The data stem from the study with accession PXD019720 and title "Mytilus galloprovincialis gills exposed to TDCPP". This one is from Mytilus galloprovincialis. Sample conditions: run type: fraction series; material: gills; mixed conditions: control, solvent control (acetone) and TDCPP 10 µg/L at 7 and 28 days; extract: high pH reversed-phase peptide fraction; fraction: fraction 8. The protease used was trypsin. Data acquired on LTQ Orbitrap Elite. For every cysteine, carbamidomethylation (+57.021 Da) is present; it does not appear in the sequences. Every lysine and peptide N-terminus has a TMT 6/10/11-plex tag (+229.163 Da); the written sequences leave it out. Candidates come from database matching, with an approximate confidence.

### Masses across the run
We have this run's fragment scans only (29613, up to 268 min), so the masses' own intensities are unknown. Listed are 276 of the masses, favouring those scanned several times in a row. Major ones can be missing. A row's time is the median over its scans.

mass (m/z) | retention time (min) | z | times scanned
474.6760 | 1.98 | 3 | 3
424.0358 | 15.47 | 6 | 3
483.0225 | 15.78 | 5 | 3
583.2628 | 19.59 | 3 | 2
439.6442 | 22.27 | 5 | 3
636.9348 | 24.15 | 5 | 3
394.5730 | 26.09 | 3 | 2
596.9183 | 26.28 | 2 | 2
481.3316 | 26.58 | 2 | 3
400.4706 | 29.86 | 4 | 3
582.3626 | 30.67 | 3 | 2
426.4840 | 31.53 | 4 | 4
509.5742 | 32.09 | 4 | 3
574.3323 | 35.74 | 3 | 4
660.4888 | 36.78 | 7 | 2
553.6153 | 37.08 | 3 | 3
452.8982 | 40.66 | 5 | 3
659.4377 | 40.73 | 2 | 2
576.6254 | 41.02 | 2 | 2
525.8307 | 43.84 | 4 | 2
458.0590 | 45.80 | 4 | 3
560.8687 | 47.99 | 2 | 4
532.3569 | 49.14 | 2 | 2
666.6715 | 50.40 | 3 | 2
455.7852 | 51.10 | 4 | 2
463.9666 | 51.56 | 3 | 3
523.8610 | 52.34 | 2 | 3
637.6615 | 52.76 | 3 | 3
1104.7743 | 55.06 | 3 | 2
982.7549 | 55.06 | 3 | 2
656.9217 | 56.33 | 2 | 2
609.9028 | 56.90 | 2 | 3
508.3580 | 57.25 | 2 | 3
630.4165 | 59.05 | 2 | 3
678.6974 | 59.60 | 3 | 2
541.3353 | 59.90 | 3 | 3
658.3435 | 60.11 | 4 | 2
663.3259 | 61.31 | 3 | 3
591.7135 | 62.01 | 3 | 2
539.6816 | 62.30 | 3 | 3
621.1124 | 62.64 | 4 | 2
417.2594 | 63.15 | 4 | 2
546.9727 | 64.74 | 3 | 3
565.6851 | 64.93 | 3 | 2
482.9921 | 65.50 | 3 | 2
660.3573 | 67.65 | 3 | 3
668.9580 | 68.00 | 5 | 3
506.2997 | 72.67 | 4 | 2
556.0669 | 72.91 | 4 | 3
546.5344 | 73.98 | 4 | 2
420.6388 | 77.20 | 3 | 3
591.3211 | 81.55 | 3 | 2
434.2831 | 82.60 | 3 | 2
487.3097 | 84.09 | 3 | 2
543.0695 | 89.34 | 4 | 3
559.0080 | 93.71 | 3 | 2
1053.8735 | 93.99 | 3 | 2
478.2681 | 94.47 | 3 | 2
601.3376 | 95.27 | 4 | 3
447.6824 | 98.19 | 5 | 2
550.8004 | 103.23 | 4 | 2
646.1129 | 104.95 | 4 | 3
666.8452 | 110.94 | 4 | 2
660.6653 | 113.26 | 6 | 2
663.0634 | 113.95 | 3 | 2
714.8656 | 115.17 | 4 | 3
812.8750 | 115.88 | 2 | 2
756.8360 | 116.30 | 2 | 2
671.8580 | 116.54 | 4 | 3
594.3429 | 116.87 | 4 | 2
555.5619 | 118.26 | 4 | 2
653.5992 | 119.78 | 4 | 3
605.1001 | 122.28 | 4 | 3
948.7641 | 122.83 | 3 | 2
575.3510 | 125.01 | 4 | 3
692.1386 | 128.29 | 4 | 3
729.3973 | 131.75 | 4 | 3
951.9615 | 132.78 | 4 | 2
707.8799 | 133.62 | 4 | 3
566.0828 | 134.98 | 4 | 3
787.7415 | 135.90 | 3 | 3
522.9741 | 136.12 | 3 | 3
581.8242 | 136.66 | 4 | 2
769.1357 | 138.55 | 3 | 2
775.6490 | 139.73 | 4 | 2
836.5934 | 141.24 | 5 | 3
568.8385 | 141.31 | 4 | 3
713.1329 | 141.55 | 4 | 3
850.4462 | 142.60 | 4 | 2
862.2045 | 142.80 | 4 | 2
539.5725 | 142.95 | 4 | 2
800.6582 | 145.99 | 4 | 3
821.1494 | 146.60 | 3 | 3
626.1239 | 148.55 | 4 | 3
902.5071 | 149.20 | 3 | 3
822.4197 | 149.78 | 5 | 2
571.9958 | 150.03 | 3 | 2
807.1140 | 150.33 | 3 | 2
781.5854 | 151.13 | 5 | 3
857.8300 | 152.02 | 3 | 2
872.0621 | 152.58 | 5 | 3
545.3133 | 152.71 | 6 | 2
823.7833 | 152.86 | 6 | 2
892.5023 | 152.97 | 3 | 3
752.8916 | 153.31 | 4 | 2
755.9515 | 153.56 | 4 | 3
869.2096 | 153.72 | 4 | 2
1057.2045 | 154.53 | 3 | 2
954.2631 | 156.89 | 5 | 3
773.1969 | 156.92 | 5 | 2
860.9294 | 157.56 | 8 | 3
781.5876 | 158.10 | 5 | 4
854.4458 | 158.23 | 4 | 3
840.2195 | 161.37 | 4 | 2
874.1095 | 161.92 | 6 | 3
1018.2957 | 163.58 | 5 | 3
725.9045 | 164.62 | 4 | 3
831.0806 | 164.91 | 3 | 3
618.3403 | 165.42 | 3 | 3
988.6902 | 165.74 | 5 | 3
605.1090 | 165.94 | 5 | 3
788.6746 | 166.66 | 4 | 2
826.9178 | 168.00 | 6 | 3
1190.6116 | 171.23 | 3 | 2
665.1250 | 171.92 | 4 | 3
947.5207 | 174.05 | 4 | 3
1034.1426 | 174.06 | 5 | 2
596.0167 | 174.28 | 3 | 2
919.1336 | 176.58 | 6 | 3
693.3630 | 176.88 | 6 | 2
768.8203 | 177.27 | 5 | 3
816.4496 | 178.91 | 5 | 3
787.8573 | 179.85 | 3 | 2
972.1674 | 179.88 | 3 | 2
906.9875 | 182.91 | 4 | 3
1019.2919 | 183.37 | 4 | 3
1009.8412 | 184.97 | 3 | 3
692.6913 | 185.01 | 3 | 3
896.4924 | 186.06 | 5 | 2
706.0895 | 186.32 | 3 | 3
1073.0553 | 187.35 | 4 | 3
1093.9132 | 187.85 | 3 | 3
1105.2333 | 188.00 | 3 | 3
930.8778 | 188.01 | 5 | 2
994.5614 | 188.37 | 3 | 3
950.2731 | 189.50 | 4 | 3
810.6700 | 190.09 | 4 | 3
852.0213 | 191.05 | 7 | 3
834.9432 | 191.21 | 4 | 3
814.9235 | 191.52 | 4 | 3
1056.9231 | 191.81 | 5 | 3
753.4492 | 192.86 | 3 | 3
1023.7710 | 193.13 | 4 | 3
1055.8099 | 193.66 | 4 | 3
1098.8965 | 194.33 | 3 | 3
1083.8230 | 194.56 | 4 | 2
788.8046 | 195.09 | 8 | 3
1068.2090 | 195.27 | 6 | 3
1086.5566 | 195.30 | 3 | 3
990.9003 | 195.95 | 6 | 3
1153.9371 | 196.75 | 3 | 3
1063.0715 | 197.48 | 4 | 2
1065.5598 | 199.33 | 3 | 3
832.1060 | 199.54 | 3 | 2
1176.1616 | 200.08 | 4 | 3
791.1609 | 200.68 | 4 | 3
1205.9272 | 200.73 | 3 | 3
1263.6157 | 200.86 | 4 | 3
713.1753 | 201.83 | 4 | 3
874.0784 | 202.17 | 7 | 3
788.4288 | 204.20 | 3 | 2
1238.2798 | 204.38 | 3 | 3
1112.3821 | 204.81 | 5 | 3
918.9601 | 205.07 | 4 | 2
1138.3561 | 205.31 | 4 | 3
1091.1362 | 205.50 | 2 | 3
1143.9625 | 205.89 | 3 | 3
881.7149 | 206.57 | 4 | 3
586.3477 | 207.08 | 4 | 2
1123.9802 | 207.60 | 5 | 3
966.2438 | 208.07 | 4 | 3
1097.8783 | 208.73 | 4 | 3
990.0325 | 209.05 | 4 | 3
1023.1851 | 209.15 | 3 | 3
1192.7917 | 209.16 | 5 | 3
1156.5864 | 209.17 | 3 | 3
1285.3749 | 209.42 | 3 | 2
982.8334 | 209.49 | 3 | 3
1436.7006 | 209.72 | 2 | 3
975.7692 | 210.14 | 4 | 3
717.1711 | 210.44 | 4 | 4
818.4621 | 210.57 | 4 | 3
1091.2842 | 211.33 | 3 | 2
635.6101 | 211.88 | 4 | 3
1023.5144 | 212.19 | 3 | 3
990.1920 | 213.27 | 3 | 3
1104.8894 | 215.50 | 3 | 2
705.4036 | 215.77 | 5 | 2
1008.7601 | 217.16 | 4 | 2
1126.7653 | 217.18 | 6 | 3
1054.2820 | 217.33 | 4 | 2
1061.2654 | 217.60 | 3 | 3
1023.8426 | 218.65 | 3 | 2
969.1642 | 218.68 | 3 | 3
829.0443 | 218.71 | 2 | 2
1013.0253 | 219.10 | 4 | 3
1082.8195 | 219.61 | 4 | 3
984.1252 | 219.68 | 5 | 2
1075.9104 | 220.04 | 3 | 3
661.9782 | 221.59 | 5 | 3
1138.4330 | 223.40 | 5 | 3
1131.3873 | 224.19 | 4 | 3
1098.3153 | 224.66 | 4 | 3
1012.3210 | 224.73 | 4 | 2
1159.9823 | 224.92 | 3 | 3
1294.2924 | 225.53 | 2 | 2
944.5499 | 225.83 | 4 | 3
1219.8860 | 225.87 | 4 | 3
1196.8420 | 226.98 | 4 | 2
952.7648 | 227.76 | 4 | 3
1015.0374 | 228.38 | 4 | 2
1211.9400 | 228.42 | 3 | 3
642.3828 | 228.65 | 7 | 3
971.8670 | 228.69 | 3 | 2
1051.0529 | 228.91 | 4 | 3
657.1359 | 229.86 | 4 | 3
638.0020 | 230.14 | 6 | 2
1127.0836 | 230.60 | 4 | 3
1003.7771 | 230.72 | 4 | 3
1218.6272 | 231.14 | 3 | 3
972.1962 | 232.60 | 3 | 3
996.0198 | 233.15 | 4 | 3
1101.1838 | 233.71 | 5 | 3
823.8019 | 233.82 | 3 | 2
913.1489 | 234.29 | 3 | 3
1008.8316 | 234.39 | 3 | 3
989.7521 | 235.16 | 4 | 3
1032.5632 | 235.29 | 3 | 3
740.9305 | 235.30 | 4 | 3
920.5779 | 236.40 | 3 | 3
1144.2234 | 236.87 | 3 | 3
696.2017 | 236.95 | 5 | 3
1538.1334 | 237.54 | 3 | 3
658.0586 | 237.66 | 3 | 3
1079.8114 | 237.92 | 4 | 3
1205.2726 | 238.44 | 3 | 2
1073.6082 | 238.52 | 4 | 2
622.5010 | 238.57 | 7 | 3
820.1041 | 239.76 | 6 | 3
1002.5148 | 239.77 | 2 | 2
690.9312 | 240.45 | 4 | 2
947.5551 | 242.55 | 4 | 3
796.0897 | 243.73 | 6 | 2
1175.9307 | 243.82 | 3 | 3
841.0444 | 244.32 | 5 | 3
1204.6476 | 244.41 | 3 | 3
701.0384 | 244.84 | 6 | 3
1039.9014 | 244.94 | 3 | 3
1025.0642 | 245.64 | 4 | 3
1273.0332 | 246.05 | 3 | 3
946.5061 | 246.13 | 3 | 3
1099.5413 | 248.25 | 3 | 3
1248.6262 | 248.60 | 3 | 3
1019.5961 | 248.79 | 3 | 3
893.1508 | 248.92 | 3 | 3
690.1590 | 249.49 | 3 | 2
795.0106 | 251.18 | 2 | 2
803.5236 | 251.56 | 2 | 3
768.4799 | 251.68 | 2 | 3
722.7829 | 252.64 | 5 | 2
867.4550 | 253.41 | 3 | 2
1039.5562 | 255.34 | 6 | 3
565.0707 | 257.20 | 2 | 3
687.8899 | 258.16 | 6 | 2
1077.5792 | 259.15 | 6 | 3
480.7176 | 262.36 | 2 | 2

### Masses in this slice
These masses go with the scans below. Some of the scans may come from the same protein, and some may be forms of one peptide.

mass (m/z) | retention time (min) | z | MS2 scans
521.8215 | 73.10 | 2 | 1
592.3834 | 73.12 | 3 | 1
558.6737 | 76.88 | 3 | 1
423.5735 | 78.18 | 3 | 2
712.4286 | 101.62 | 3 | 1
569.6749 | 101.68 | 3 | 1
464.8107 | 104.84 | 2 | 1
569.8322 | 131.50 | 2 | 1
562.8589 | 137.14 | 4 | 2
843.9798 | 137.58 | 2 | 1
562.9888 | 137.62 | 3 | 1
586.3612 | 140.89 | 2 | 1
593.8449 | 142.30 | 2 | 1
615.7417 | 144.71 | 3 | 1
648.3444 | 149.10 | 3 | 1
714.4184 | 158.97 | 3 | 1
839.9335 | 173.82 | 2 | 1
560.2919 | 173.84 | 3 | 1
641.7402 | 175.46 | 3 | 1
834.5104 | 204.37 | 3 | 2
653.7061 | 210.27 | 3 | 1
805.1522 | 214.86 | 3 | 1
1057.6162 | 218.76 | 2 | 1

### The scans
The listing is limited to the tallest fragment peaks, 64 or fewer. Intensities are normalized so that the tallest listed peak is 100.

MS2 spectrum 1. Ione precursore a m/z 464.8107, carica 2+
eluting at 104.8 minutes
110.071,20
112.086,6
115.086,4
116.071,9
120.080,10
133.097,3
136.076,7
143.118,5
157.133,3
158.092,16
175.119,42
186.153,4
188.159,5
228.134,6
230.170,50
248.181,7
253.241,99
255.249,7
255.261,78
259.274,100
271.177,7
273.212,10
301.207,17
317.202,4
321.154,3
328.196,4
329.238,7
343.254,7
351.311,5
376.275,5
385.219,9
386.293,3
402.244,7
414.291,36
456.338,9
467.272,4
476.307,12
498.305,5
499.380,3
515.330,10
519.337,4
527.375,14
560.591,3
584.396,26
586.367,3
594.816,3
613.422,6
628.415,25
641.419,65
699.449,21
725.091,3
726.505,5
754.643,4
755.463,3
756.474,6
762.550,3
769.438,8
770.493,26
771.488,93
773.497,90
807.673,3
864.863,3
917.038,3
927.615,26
Peak annotations: imm. R-NH3 = 112.086, y1-NH3 = 158.092, y1 = 175.119, internal-LGG = 228.134, tag ion = 230.170, y2-NH3 = 271.177, a1 = 273.212, b1 = 301.207, y3-NH3 = 328.196, y4-NH3 = 385.219, a2 = 386.293, y4 = 402.244, b2 = 414.291, y5-NH3 = 498.305, a3 = 499.380, y5 = 515.330, b3 = 527.375, b4 = 584.396, a5 = 613.422, y6 = 628.415, b5 = 641.419
Best match: ALLGGLR [0.90]
From: Uncharacterized protein (MGAL_10B078061, A0A8B6E9B8)

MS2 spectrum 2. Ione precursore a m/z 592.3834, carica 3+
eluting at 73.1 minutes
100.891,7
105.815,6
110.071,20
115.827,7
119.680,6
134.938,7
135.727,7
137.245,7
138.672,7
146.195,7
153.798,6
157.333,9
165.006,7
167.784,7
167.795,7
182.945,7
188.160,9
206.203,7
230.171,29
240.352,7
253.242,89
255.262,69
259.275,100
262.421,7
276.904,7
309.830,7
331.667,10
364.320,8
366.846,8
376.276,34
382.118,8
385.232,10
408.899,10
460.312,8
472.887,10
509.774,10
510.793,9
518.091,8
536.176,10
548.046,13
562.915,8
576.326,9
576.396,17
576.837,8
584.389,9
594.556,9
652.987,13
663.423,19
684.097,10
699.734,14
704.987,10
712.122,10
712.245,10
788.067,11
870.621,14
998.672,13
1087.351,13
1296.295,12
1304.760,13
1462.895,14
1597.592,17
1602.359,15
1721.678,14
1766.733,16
Peak annotations: tag ion = 230.171, y1 = 376.276, y3 = 576.396, y4 = 663.423, b4 = 870.621, b5 = 998.672
Best match: KAVIQNSTVK [0.90]
From: A-kinase anchor protein 2 C-terminal domain-containing protein (MGAL_10B064131, A0A8B6H5M6)

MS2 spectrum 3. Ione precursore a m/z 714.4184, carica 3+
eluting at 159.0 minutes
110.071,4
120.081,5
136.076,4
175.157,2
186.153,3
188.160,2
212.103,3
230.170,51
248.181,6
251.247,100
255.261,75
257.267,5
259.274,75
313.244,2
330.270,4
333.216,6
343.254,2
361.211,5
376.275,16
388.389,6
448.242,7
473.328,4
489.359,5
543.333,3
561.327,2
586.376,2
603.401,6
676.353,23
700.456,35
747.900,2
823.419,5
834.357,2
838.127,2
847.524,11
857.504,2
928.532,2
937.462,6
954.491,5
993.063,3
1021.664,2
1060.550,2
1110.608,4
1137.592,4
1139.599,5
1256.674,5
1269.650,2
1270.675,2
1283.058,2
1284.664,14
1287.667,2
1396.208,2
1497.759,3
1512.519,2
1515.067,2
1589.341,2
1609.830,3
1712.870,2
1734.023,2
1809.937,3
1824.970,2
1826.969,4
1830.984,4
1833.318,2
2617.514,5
Peak annotations: imm. F = 120.081, tag ion = 230.170, a1 = 333.216, b1 = 361.211, y1 = 376.275, b2 = 448.242, y2 = 489.359, b3 = 561.327, y3-NH3 = 586.376, y3 = 603.401, b4 = 676.353, y4 = 700.456, b5 = 823.419, y5 = 847.524, b6 = 937.462
Best match: MSLDFNKFPNIK [0.99]
From: Glutathione S-transferase (MGAL_10B042875, A0A8B6BDZ8)

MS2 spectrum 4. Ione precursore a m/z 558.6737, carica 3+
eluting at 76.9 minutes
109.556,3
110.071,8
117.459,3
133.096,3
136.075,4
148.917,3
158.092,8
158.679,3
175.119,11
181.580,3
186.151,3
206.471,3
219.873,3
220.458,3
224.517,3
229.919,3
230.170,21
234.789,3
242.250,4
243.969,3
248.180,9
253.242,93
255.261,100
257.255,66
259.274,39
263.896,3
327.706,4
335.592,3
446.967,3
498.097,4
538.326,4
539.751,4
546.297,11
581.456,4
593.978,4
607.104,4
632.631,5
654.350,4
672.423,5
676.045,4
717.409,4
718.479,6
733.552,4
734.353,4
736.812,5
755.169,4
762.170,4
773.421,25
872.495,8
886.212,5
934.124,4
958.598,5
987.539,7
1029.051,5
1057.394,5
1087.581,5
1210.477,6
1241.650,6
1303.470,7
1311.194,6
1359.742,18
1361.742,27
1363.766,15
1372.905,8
Peak annotations: y1-NH3 = 158.092, y1 = 175.119, tag ion = 230.170, y6 = 546.297, y9 = 773.421, y10 = 872.495, b5 = 958.598, y12 = 1087.581
Best match: KTNVGGIGSIGGR [0.90]
From: Uncharacterized protein (MGAL_10B043688, A0A8B6BT83)

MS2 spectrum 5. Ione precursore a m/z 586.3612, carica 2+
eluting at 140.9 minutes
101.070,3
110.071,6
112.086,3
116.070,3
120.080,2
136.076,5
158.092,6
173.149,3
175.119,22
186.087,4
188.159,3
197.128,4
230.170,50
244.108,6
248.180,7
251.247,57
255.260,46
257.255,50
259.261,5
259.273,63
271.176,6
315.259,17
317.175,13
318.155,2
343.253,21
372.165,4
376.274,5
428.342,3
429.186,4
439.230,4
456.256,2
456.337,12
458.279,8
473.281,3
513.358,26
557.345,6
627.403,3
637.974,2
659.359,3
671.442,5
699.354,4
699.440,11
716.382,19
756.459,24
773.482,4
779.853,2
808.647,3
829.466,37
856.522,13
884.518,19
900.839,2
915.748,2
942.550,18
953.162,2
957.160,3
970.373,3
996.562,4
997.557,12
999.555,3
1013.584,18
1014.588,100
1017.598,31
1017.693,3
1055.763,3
Peak annotations: imm. R-NH3 = 112.086, y1-NH3 = 158.092, y1 = 175.119, tag ion = 230.170, a1 = 315.259, b1 = 343.253, a2 = 428.342, b2 = 456.337, b3 = 513.358, y5 = 659.359, y6-NH3 = 699.354, y6 = 716.382, y7 = 829.466
Best match: LLGAIWNR [0.30] / anything else [0.70]
From: Calx-beta domain-containing protein (MGAL_10B017539, A0A8B6C9V5), if the peptide is right

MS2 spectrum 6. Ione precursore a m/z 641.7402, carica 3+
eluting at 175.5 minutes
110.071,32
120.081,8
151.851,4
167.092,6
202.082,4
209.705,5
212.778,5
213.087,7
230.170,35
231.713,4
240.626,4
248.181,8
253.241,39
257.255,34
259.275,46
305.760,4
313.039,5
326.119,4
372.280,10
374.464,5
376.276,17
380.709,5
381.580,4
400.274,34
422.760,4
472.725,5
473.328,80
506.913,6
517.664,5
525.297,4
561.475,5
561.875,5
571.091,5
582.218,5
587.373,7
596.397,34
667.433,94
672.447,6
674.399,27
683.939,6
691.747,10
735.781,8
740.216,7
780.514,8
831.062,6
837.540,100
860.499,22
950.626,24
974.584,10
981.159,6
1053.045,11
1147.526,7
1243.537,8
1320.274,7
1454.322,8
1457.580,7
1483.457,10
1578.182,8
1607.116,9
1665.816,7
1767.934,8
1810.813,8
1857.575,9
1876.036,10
Peak annotations: internal-SN = 202.082, tag ion = 230.170, a2 = 372.280, y1 = 376.276, b2 = 400.274, y2 = 473.328, y3 = 587.373, b4 = 596.397, b5 = 667.433, y4 = 674.399, b6 = 780.514, b7 = 837.540, y6 = 860.499, b8 = 950.626
Best match: AVPVALGLISVSNPK [0.99]
From: 26S proteasome non-ATPase regulatory subunit 2 (MGAL_10B074769, A0A8B6HPY9)

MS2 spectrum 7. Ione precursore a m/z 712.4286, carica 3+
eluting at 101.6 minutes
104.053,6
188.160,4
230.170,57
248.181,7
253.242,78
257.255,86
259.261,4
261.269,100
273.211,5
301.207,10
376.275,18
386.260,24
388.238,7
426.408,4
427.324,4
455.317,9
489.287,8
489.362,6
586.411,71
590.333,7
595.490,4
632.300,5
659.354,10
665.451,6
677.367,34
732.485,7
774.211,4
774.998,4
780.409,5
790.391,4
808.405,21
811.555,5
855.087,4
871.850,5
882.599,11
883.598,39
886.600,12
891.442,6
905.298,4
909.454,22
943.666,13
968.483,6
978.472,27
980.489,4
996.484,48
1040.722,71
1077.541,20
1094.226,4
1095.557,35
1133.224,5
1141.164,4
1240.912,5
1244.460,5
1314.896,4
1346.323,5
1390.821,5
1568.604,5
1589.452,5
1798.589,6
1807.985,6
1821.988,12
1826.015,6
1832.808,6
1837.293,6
Peak annotations: imm. M = 104.053, tag ion = 230.170, a1 = 273.211, b1 = 301.207, y1 = 376.275, b2 = 388.238, internal-PK-CO = 427.324, internal-PK = 455.317, b3 = 489.287, y2 = 489.362, y3 = 586.411, b4 = 590.333, b5-H2O = 659.354, internal-PKPL = 665.451, b5 = 677.367, a6 = 780.409, b6-H2O = 790.391, b6 = 808.405, b7-H2O = 891.442, b7 = 909.454, y4 = 943.666, b8-H2O = 978.472, b8 = 996.484, y5 = 1040.722, b9-H2O = 1077.541, b9 = 1095.557
Best match: ASTTSMTSVPKPLK [0.99]
From: 26S proteasome non-ATPase regulatory subunit 2 (MGAL_10B074769, A0A8B6HPY9)

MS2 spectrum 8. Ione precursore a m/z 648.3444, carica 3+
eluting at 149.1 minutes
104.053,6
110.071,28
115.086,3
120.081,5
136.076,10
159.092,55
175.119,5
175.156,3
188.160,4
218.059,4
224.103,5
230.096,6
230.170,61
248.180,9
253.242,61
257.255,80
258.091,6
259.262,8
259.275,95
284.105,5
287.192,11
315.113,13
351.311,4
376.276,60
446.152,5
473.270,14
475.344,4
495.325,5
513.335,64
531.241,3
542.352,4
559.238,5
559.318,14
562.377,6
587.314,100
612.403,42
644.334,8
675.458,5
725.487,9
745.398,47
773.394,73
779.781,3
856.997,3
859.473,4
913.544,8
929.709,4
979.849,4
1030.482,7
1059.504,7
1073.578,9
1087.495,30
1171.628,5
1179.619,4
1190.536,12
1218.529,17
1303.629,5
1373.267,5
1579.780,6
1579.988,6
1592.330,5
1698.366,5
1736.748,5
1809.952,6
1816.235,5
Peak annotations: imm. M = 104.053, imm. H = 110.071, imm. W = 159.092, internal-CG = 218.059, internal-PC-CO = 230.096, tag ion = 230.170, internal-PC = 258.091, b1 = 287.192, internal-PCG = 315.113, y1 = 376.276, internal-PCGM = 446.152, b2 = 473.270, y2-H2O = 495.325, y2 = 513.335, internal-PCGMI = 559.238, a3 = 559.318, b3 = 587.314, y3 = 612.403, y4 = 725.487, a4 = 745.398, b4 = 773.394, y6 = 913.544, b6 = 1030.482, a7 = 1059.504, y7 = 1073.578, b7 = 1087.495, a8 = 1190.536, b8 = 1218.529
Best match: GWNWPCGMIVHK [0.99]
From: START domain-containing protein (MGAL_10B061317, A0A8B6H4U1)

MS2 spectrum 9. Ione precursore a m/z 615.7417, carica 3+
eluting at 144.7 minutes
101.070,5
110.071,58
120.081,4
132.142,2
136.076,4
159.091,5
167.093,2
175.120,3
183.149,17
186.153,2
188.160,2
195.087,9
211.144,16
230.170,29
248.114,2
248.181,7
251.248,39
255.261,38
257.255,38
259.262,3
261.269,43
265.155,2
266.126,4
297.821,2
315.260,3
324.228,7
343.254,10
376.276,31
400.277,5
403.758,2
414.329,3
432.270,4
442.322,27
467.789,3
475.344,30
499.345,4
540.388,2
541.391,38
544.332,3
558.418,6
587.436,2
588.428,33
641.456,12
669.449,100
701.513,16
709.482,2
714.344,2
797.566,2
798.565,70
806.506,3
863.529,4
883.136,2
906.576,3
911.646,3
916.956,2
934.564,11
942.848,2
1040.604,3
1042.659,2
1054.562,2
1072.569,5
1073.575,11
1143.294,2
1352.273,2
Peak annotations: imm. Q = 101.070, imm. H = 110.071, internal-HG-CO = 167.093, internal-IP-CO = 183.149, internal-HG = 195.087, internal-IP = 211.144, tag ion = 230.170, internal-QH = 266.126, a1 = 315.260, internal-IPL = 324.228, b1 = 343.254, y1 = 376.276, b5 2+ = 403.758, a2 = 414.329, b6 2+ = 432.270, b2 = 442.322, b7 2+ = 467.789, y2 = 475.344, b3 = 541.391, y3 = 588.428, a4 = 641.456, b4 = 669.449, y4 = 701.513, y5 = 798.565, b5 = 806.506, b6 = 863.529, a7 = 906.576, y6 = 911.646, b7 = 934.564
Best match: LVVQHGAIPLLVK [0.50] / LVVQHGAIPILVK [0.50]
The sequence fits with Ile and with Leu.
From: TIR domain-containing protein (MGAL_10B090429, A0A8B6FZ68)

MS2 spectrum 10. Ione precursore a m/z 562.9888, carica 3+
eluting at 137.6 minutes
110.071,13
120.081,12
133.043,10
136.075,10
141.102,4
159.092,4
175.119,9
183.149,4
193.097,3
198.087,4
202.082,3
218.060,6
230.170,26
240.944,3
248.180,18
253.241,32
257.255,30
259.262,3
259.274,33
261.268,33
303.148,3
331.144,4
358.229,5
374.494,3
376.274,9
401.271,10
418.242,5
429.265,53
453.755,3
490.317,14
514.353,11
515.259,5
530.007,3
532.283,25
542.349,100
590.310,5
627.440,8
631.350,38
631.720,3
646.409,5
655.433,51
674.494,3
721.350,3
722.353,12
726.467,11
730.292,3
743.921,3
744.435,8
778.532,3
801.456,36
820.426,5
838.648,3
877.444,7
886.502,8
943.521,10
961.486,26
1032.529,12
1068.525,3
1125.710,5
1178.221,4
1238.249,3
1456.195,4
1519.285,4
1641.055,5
Peak annotations: imm. C(cam) = 133.043, y1 = 175.119, internal-NS = 202.082, internal-CG = 218.060, tag ion = 230.170, internal-CGI = 331.144, b2 = 358.229, a3 = 401.271, y4 = 418.242, b3 = 429.265, a4 = 514.353, y5-NH3 = 515.259, y5 = 532.283, b4 = 542.349, a5 = 627.440, y6 = 631.350, b5 = 655.433, b6 = 726.467, y7 = 744.435, y8 = 801.456, b7 = 886.502, b8 = 943.521, y9 = 961.486, y10 = 1032.529
Best match: AGALLACGIVNSGVR [0.99]
From: 26S proteasome non-ATPase regulatory subunit 2 (MGAL_10B074769, A0A8B6HPY9)

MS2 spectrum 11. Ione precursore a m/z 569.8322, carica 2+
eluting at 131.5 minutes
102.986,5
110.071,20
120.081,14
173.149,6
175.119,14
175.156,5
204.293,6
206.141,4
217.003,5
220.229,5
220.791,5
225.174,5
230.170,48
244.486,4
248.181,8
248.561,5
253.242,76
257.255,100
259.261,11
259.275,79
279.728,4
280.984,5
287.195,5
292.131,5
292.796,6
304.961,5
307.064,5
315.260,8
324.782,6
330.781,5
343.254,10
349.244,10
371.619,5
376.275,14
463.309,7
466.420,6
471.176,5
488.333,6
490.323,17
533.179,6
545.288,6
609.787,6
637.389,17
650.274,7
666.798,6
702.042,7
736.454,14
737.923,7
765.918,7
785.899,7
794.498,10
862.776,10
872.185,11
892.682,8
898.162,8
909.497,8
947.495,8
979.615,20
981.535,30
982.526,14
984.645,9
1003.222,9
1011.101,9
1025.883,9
Peak annotations: imm. F = 120.081, y1 = 175.119, tag ion = 230.170, a1 = 315.260, b1 = 343.254, b2 = 490.323, b3 = 637.389, b4 = 736.454
Best match: LFFVNNR [0.30] / anything else [0.70]
From: Protein phosphatase 1 regulatory subunit 7 (MGAL_10B039759, A0A8B6H4S7), if the peptide is right

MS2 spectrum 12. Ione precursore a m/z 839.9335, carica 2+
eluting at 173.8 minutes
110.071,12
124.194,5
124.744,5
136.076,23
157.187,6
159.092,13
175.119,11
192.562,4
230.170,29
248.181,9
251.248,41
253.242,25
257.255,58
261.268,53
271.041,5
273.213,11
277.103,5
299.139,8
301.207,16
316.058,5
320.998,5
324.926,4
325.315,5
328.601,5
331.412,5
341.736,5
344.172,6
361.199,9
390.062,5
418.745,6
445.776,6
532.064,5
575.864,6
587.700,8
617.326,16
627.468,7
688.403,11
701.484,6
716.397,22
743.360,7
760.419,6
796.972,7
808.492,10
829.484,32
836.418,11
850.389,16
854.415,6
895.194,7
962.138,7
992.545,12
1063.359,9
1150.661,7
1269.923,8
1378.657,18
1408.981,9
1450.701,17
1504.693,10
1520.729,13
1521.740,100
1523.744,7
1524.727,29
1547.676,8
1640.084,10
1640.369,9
Peak annotations: imm. Y = 136.076, imm. W = 159.092, y1 = 175.119, tag ion = 230.170, a1 = 273.213, b1 = 301.207, y2-NH3 = 344.172, y2 = 361.199, b4 = 617.326, a5 = 688.403, b5 = 716.397, b6 = 829.484, y5 = 850.389, b7 = 992.545, y10 = 1378.657
Best match: AMQGVLYYYWR [0.99]
From: Glutathione S-transferase (MGAL_10B042875, A0A8B6BDZ8)

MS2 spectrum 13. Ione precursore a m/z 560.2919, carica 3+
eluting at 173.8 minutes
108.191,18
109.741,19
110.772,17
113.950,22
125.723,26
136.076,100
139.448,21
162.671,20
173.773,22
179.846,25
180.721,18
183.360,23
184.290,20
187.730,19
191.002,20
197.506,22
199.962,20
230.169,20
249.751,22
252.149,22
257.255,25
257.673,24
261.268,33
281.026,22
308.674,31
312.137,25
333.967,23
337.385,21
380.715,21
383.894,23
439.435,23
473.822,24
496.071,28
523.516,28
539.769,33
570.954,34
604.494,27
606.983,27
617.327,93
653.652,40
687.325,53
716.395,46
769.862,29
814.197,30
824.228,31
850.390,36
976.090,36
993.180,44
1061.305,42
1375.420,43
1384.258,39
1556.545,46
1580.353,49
Same neutral mass as scan 12, at another charge and at about the same time. Shared peaks include scan 12's b4, b5 and y5.
Peak annotations: imm. Y = 136.076, tag ion = 230.169, b4 = 617.327, y4 = 687.325, b5 = 716.395, y5 = 850.390
Best match: AMQGVLYYYWR [0.90]
From: Glutathione S-transferase (MGAL_10B042875, A0A8B6BDZ8)

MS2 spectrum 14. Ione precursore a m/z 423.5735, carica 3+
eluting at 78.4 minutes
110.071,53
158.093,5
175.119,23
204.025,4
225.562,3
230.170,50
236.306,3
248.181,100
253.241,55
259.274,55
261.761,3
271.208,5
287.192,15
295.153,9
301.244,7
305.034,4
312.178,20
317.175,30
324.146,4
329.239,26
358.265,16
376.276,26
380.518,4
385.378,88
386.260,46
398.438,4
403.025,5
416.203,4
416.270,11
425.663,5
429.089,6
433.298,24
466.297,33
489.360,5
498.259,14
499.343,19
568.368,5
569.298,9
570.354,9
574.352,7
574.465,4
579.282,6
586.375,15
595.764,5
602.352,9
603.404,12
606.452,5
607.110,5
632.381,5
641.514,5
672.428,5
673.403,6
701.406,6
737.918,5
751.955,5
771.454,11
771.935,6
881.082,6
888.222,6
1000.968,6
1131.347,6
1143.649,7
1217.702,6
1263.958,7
Peak annotations: imm. H = 110.071, y1-NH3 = 158.093, y1 = 175.119, tag ion = 230.170, b1 = 287.192, y2-NH3 = 295.153, y2 = 312.178, a2 = 358.265, b2 = 386.260, y3 = 498.259, b3 = 499.343, b4-H2O = 568.368, y4 = 569.298, b4 = 586.375, b6 = 771.454
Best match: GVLSNAWHR [0.99]
From: Sulfite oxidase (MGAL_10B073929, A0A8B6CNQ4)

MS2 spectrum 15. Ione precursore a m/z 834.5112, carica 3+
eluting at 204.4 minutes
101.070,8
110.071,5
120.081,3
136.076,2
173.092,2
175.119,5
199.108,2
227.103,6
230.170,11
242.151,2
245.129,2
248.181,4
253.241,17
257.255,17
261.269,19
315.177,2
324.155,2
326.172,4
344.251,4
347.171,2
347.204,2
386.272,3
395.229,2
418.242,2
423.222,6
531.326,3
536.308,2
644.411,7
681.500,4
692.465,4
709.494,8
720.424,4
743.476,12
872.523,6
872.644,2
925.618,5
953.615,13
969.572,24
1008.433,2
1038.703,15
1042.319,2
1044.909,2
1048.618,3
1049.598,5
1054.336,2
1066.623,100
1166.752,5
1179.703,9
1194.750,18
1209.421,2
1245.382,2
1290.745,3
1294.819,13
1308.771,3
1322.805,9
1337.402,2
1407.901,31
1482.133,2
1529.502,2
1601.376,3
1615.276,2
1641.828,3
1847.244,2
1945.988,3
Peak annotations: imm. Q = 101.070, imm. F = 120.081, internal-AT = 173.092, y1 = 175.119, internal-PE-CO = 199.108, internal-PE = 227.103, tag ion = 230.170, internal-LQ = 242.151, internal-PF = 245.129, internal-PPE = 324.155, internal-PEV = 326.172, y3 = 347.204, b1 = 386.272, y4 = 418.242, internal-PPEV = 423.222, y5 = 531.326, internal-PPEVL = 536.308, y6 = 644.411, a4 = 681.500, b4-NH3 = 692.465, b4 = 709.494, y7 = 743.476, y8 = 872.523, a6 = 925.618, b6 = 953.615, y9 = 969.572, y10-H2O = 1048.618, y10-NH3 = 1049.598, y10 = 1066.623, y11 = 1179.703, b8 = 1194.750, y12-NH3 = 1290.745, a9 = 1294.819, b9 = 1322.805
Best match: RPIIPFLQQIPPEVLLATAR [0.99]
From: Cilia- and flagella-associated protein 91 (MGAL_10B051576, A0A8B6EW69)

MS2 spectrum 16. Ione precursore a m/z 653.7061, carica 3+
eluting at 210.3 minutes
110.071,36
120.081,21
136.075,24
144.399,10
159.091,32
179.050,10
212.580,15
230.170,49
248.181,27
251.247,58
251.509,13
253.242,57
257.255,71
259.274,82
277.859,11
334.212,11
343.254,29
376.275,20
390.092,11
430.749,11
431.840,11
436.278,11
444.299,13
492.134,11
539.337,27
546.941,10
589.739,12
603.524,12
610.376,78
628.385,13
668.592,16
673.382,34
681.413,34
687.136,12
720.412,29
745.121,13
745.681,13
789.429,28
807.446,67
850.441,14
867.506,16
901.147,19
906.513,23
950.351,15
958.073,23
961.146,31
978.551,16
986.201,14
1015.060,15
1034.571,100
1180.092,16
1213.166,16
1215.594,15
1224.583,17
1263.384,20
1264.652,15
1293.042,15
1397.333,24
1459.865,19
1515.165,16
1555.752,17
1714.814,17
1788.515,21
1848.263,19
Peak annotations: imm. F = 120.081, imm. Y = 136.075, tag ion = 230.170, b1 = 343.254, y1 = 376.275, b2 = 444.299, y2 = 539.337, y3 = 610.376, y4 = 681.413, b4 = 720.412, b5-H2O = 789.429, b5 = 807.446, b6 = 906.513, b8 = 1034.571
Best match: ITFESVAGIMAAYK [0.99]
From: Eukaryotic translation initiation factor 3 subunit K (MGAL_10B013191, A0A8B6EYJ2)

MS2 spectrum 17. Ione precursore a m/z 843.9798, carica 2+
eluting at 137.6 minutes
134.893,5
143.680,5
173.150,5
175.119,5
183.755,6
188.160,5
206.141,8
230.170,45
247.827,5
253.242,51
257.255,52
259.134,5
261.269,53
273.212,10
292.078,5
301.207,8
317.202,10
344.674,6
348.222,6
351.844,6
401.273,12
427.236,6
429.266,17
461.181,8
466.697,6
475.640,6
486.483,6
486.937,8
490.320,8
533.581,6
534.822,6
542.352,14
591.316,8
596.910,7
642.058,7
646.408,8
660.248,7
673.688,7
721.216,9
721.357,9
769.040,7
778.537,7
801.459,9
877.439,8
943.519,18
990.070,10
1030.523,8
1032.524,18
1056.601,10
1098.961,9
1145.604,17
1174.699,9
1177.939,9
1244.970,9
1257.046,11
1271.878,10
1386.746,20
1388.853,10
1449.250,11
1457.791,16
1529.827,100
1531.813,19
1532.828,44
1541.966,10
Same neutral mass as scan 10, at another charge and at about the same time. Shared peaks include that scan's b3, b4, b8, y1, y8 and y10.
Peak annotations: y1 = 175.119, tag ion = 230.170, a1 = 273.212, b1 = 301.207, a3 = 401.273, b3 = 429.266, b4 = 542.352, y8 = 801.459, b8 = 943.519, y10 = 1032.524, b9 = 1056.601, y11 = 1145.604, y14 = 1386.746
Best match: AGALLACGIVNSGVR [0.99]
From: 26S proteasome non-ATPase regulatory subunit 2 (MGAL_10B074769, A0A8B6HPY9)

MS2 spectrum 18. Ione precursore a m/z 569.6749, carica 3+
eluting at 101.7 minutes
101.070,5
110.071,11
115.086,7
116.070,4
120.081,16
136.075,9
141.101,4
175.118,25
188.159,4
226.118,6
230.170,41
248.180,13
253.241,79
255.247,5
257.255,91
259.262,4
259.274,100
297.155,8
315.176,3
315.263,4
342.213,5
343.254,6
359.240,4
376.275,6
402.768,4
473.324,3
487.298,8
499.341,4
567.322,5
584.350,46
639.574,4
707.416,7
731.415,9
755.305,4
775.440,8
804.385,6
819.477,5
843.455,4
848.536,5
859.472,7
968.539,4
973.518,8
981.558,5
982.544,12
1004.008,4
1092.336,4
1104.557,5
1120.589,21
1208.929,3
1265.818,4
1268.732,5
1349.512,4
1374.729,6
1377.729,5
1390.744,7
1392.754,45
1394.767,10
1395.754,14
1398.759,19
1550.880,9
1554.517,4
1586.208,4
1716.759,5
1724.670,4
Peak annotations: imm. Q = 101.070, imm. F = 120.081, y1 = 175.118, tag ion = 230.170, y3-NH3 = 342.213, y3 = 359.240, y4 = 487.298, y5-NH3 = 567.322, y5 = 584.350, y6 = 731.415, b3 = 848.536, y7 = 859.472, y8 = 973.518, y9 = 1120.589
Best match: KFNQFPQAIR [0.99]
From: 26S proteasome non-ATPase regulatory subunit 2 (MGAL_10B074769, A0A8B6HPY9)

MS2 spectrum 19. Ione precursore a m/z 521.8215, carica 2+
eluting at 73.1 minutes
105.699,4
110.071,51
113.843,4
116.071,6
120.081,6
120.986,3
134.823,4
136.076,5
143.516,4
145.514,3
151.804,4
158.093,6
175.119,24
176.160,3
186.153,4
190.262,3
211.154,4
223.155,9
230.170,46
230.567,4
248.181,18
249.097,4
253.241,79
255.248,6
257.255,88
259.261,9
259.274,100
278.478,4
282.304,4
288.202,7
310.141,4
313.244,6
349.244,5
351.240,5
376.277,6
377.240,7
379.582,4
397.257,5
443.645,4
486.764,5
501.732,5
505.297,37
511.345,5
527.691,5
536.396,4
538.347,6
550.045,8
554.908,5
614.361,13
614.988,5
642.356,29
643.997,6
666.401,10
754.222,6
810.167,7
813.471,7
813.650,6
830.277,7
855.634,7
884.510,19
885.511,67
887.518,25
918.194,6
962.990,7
Peak annotations: no assignments
Best match: no peptide assigned

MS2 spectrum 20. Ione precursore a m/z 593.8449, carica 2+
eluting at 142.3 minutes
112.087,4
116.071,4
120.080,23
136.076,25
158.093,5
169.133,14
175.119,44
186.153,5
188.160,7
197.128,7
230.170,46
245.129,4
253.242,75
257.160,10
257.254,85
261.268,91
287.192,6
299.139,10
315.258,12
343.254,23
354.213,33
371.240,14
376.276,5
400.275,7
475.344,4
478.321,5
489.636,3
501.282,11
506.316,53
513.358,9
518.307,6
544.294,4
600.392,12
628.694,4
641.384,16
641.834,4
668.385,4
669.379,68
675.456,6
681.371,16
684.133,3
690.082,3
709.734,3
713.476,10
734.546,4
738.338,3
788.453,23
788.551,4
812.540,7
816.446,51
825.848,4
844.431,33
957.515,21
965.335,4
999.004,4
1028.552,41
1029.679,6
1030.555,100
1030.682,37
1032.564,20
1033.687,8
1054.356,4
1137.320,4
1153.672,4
Peak annotations: imm. R-NH3 = 112.087, imm. F = 120.080, imm. Y = 136.076, y1-NH3 = 158.093, y1 = 175.119, tag ion = 230.170, y2-NH3 = 257.160, a1 = 315.258, b1 = 343.254, y3-NH3 = 354.213, y3 = 371.240, a2 = 478.321, y4-NH3 = 501.282, b2 = 506.316, y4 = 518.307, a3 = 641.384, b3 = 669.379, y5 = 681.371, a4 = 788.453, b4 = 816.446, y6 = 844.431
Best match: LYYFPVR [0.98]
From: Prostaglandin-H2 D-isomerase / glutathione transferase (MGAL_10B007051, A0A8B6CQI6)

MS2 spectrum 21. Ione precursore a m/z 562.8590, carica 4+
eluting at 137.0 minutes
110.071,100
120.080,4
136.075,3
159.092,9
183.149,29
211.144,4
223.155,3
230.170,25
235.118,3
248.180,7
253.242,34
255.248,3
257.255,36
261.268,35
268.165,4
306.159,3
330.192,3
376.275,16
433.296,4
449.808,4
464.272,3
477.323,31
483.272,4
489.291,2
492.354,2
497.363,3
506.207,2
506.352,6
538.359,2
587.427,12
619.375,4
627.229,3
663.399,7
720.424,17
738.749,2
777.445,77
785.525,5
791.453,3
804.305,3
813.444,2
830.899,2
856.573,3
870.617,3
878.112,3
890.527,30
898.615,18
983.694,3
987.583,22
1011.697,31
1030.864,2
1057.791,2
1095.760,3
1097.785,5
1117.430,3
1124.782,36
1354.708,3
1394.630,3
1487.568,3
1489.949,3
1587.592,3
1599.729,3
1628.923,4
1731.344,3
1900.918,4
Peak annotations: imm. H = 110.071, imm. W = 159.092, internal-PL-CO = 183.149, internal-PL = 211.144, tag ion = 230.170, internal-HP = 235.118, internal-PLG = 268.165, y1 = 376.275, b4 2+ = 449.808, y2 = 477.323, b5 2+ = 506.352, internal-PTLLL = 538.359, b1 = 587.427, y3 = 663.399, y4 = 720.424, y5 = 777.445, b3 = 785.525, a4 = 870.617, y6 = 890.527, b4 = 898.615, y7 = 987.583, b5 = 1011.697, b6 = 1124.782
Best match: KPTLLLHPLGGWTK [0.99]
From: 3'-phosphoadenosine 5'-phosphosulfate synthase (MGAL_10B045883, A0A8B6E9E5)

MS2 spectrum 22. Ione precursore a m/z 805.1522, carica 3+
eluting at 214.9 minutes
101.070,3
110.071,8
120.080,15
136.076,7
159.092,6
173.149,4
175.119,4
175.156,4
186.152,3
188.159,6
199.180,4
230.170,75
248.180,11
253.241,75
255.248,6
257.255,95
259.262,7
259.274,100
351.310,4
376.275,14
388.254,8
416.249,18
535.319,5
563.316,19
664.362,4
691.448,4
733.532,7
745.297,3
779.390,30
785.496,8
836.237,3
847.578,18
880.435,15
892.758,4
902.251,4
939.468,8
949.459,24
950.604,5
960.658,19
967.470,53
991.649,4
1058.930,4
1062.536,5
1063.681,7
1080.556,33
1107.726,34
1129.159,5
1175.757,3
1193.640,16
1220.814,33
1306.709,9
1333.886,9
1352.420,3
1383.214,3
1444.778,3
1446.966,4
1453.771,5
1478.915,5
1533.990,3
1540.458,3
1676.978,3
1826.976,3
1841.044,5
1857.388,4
Peak annotations: imm. F = 120.080, imm. W = 159.092, tag ion = 230.170, y1 = 376.275, a1 = 388.254, b1 = 416.249, a2 = 535.319, b2 = 563.316, b3 = 664.362, y2 = 733.532, b4 = 779.390, y3 = 847.578, b5 = 880.435, a6 = 939.468, b6-H2O = 949.459, y4 = 960.658, b6 = 967.470, b7-H2O = 1062.536, b7 = 1080.556, y5 = 1107.726, b8 = 1193.640, y6 = 1220.814, b9 = 1306.709, y7 = 1333.886, y8 = 1446.966, b10 = 1453.771, y9 = 1533.990
Best match: WFTDTSIILFLNKK [0.99]
From: Guanine nucleotide-binding protein G(i) subunit alpha (MGAL_10B063956, A0A8B6F3L5)

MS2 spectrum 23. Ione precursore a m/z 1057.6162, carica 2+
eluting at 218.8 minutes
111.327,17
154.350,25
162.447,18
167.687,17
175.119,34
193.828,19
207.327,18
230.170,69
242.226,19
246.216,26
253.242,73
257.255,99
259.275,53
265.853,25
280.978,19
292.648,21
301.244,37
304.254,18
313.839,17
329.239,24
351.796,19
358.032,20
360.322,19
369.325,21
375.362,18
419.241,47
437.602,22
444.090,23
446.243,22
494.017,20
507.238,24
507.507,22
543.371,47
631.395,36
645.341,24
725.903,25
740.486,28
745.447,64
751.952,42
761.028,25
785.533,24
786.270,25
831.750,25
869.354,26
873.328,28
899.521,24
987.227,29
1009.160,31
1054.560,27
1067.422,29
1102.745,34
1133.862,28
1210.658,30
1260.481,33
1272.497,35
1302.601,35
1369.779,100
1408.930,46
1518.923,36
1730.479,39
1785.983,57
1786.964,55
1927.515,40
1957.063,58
Peak annotations: y1 = 175.119, tag ion = 230.170, a1 = 301.244, b1 = 329.239, y3 = 419.241, b3 = 543.371, y5 = 631.395, b5 = 745.447, b7 = 899.521, y12 = 1369.779, y16 = 1785.983
Best match: VLTMAPGLTQLEIVPFR [0.90]
From: 3'-phosphoadenosine 5'-phosphosulfate synthase (MGAL_10B045883, A0A8B6E9E5)

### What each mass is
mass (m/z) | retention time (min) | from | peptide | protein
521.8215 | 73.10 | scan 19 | not assigned | -
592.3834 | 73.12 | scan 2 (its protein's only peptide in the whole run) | KAVIQNSTVK | A-kinase anchor protein 2 C-terminal domain-containing protein (A0A8B6H5M6) (rests on one peptide)
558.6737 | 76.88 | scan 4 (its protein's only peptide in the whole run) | KTNVGGIGSIGGR | Uncharacterized protein (A0A8B6BT83) (rests on one peptide)
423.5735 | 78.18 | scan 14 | GVLSNAWHR | Sulfite oxidase (A0A8B6CNQ4)
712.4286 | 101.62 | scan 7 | ASTTSMTSVPKPLK | 26S proteasome non-ATPase regulatory subunit 2 (A0A8B6HPY9)
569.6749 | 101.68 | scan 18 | KFNQFPQAIR | 26S proteasome non-ATPase regulatory subunit 2 (A0A8B6HPY9)
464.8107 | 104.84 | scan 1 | ALLGGLR | Uncharacterized protein (A0A8B6E9B8)
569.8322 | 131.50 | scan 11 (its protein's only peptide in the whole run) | LFFVNNR (only a guess) | Protein phosphatase 1 regulatory subunit 7 (A0A8B6H4S7), if the peptide is right (rests on one peptide)
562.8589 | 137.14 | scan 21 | KPTLLLHPLGGWTK | 3'-phosphoadenosine 5'-phosphosulfate synthase (A0A8B6E9E5)
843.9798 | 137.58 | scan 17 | AGALLACGIVNSGVR | 26S proteasome non-ATPase regulatory subunit 2 (A0A8B6HPY9)
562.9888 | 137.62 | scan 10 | AGALLACGIVNSGVR | 26S proteasome non-ATPase regulatory subunit 2 (A0A8B6HPY9)
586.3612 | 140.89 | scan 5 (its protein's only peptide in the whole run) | LLGAIWNR (only a guess) | Calx-beta domain-containing protein (A0A8B6C9V5), if the peptide is right (rests on one peptide)
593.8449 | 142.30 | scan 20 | LYYFPVR | Prostaglandin-H2 D-isomerase / glutathione transferase (A0A8B6CQI6)
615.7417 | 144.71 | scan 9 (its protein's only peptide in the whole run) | LVVQHGAIPLLVK (I or L uncertain) | TIR domain-containing protein (A0A8B6FZ68) (rests on one peptide)
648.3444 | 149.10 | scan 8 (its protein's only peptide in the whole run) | GWNWPCGMIVHK | START domain-containing protein (A0A8B6H4U1) (rests on one peptide)
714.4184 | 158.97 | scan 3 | MSLDFNKFPNIK | Glutathione S-transferase (A0A8B6BDZ8)
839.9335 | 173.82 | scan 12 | AMQGVLYYYWR | Glutathione S-transferase (A0A8B6BDZ8)
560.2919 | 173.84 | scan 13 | AMQGVLYYYWR | Glutathione S-transferase (A0A8B6BDZ8)
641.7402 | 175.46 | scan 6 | AVPVALGLISVSNPK | 26S proteasome non-ATPase regulatory subunit 2 (A0A8B6HPY9)
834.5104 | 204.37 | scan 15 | RPIIPFLQQIPPEVLLATAR | Cilia- and flagella-associated protein 91 (A0A8B6EW69)
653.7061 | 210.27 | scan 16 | ITFESVAGIMAAYK | Eukaryotic translation initiation factor 3 subunit K (A0A8B6EYJ2)
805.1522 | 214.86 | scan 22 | WFTDTSIILFLNKK | Guanine nucleotide-binding protein G(i) subunit alpha (A0A8B6F3L5)
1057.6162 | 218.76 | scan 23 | VLTMAPGLTQLEIVPFR | 3'-phosphoadenosine 5'-phosphosulfate synthase (A0A8B6E9E5)

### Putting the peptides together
- Scans 3, 12 and 13: 2 peptides of Glutathione S-transferase (MGAL_10B042875, A0A8B6BDZ8). These scans cover residues 125-135 and 194-205 of its 241 residues.
- Scans 6, 7, 10, 17 and 18: 4 peptides of 26S proteasome non-ATPase regulatory subunit 2 (MGAL_10B074769, A0A8B6HPY9). These scans cover residues 68-81, 242-251, 426-440 and 682-696 of its 901 residues.
- Scans 21 and 23: 2 peptides of 3'-phosphoadenosine 5'-phosphosulfate synthase (MGAL_10B045883, A0A8B6E9E5). These scans cover residues 434-447 and 533-549 of its 612 residues.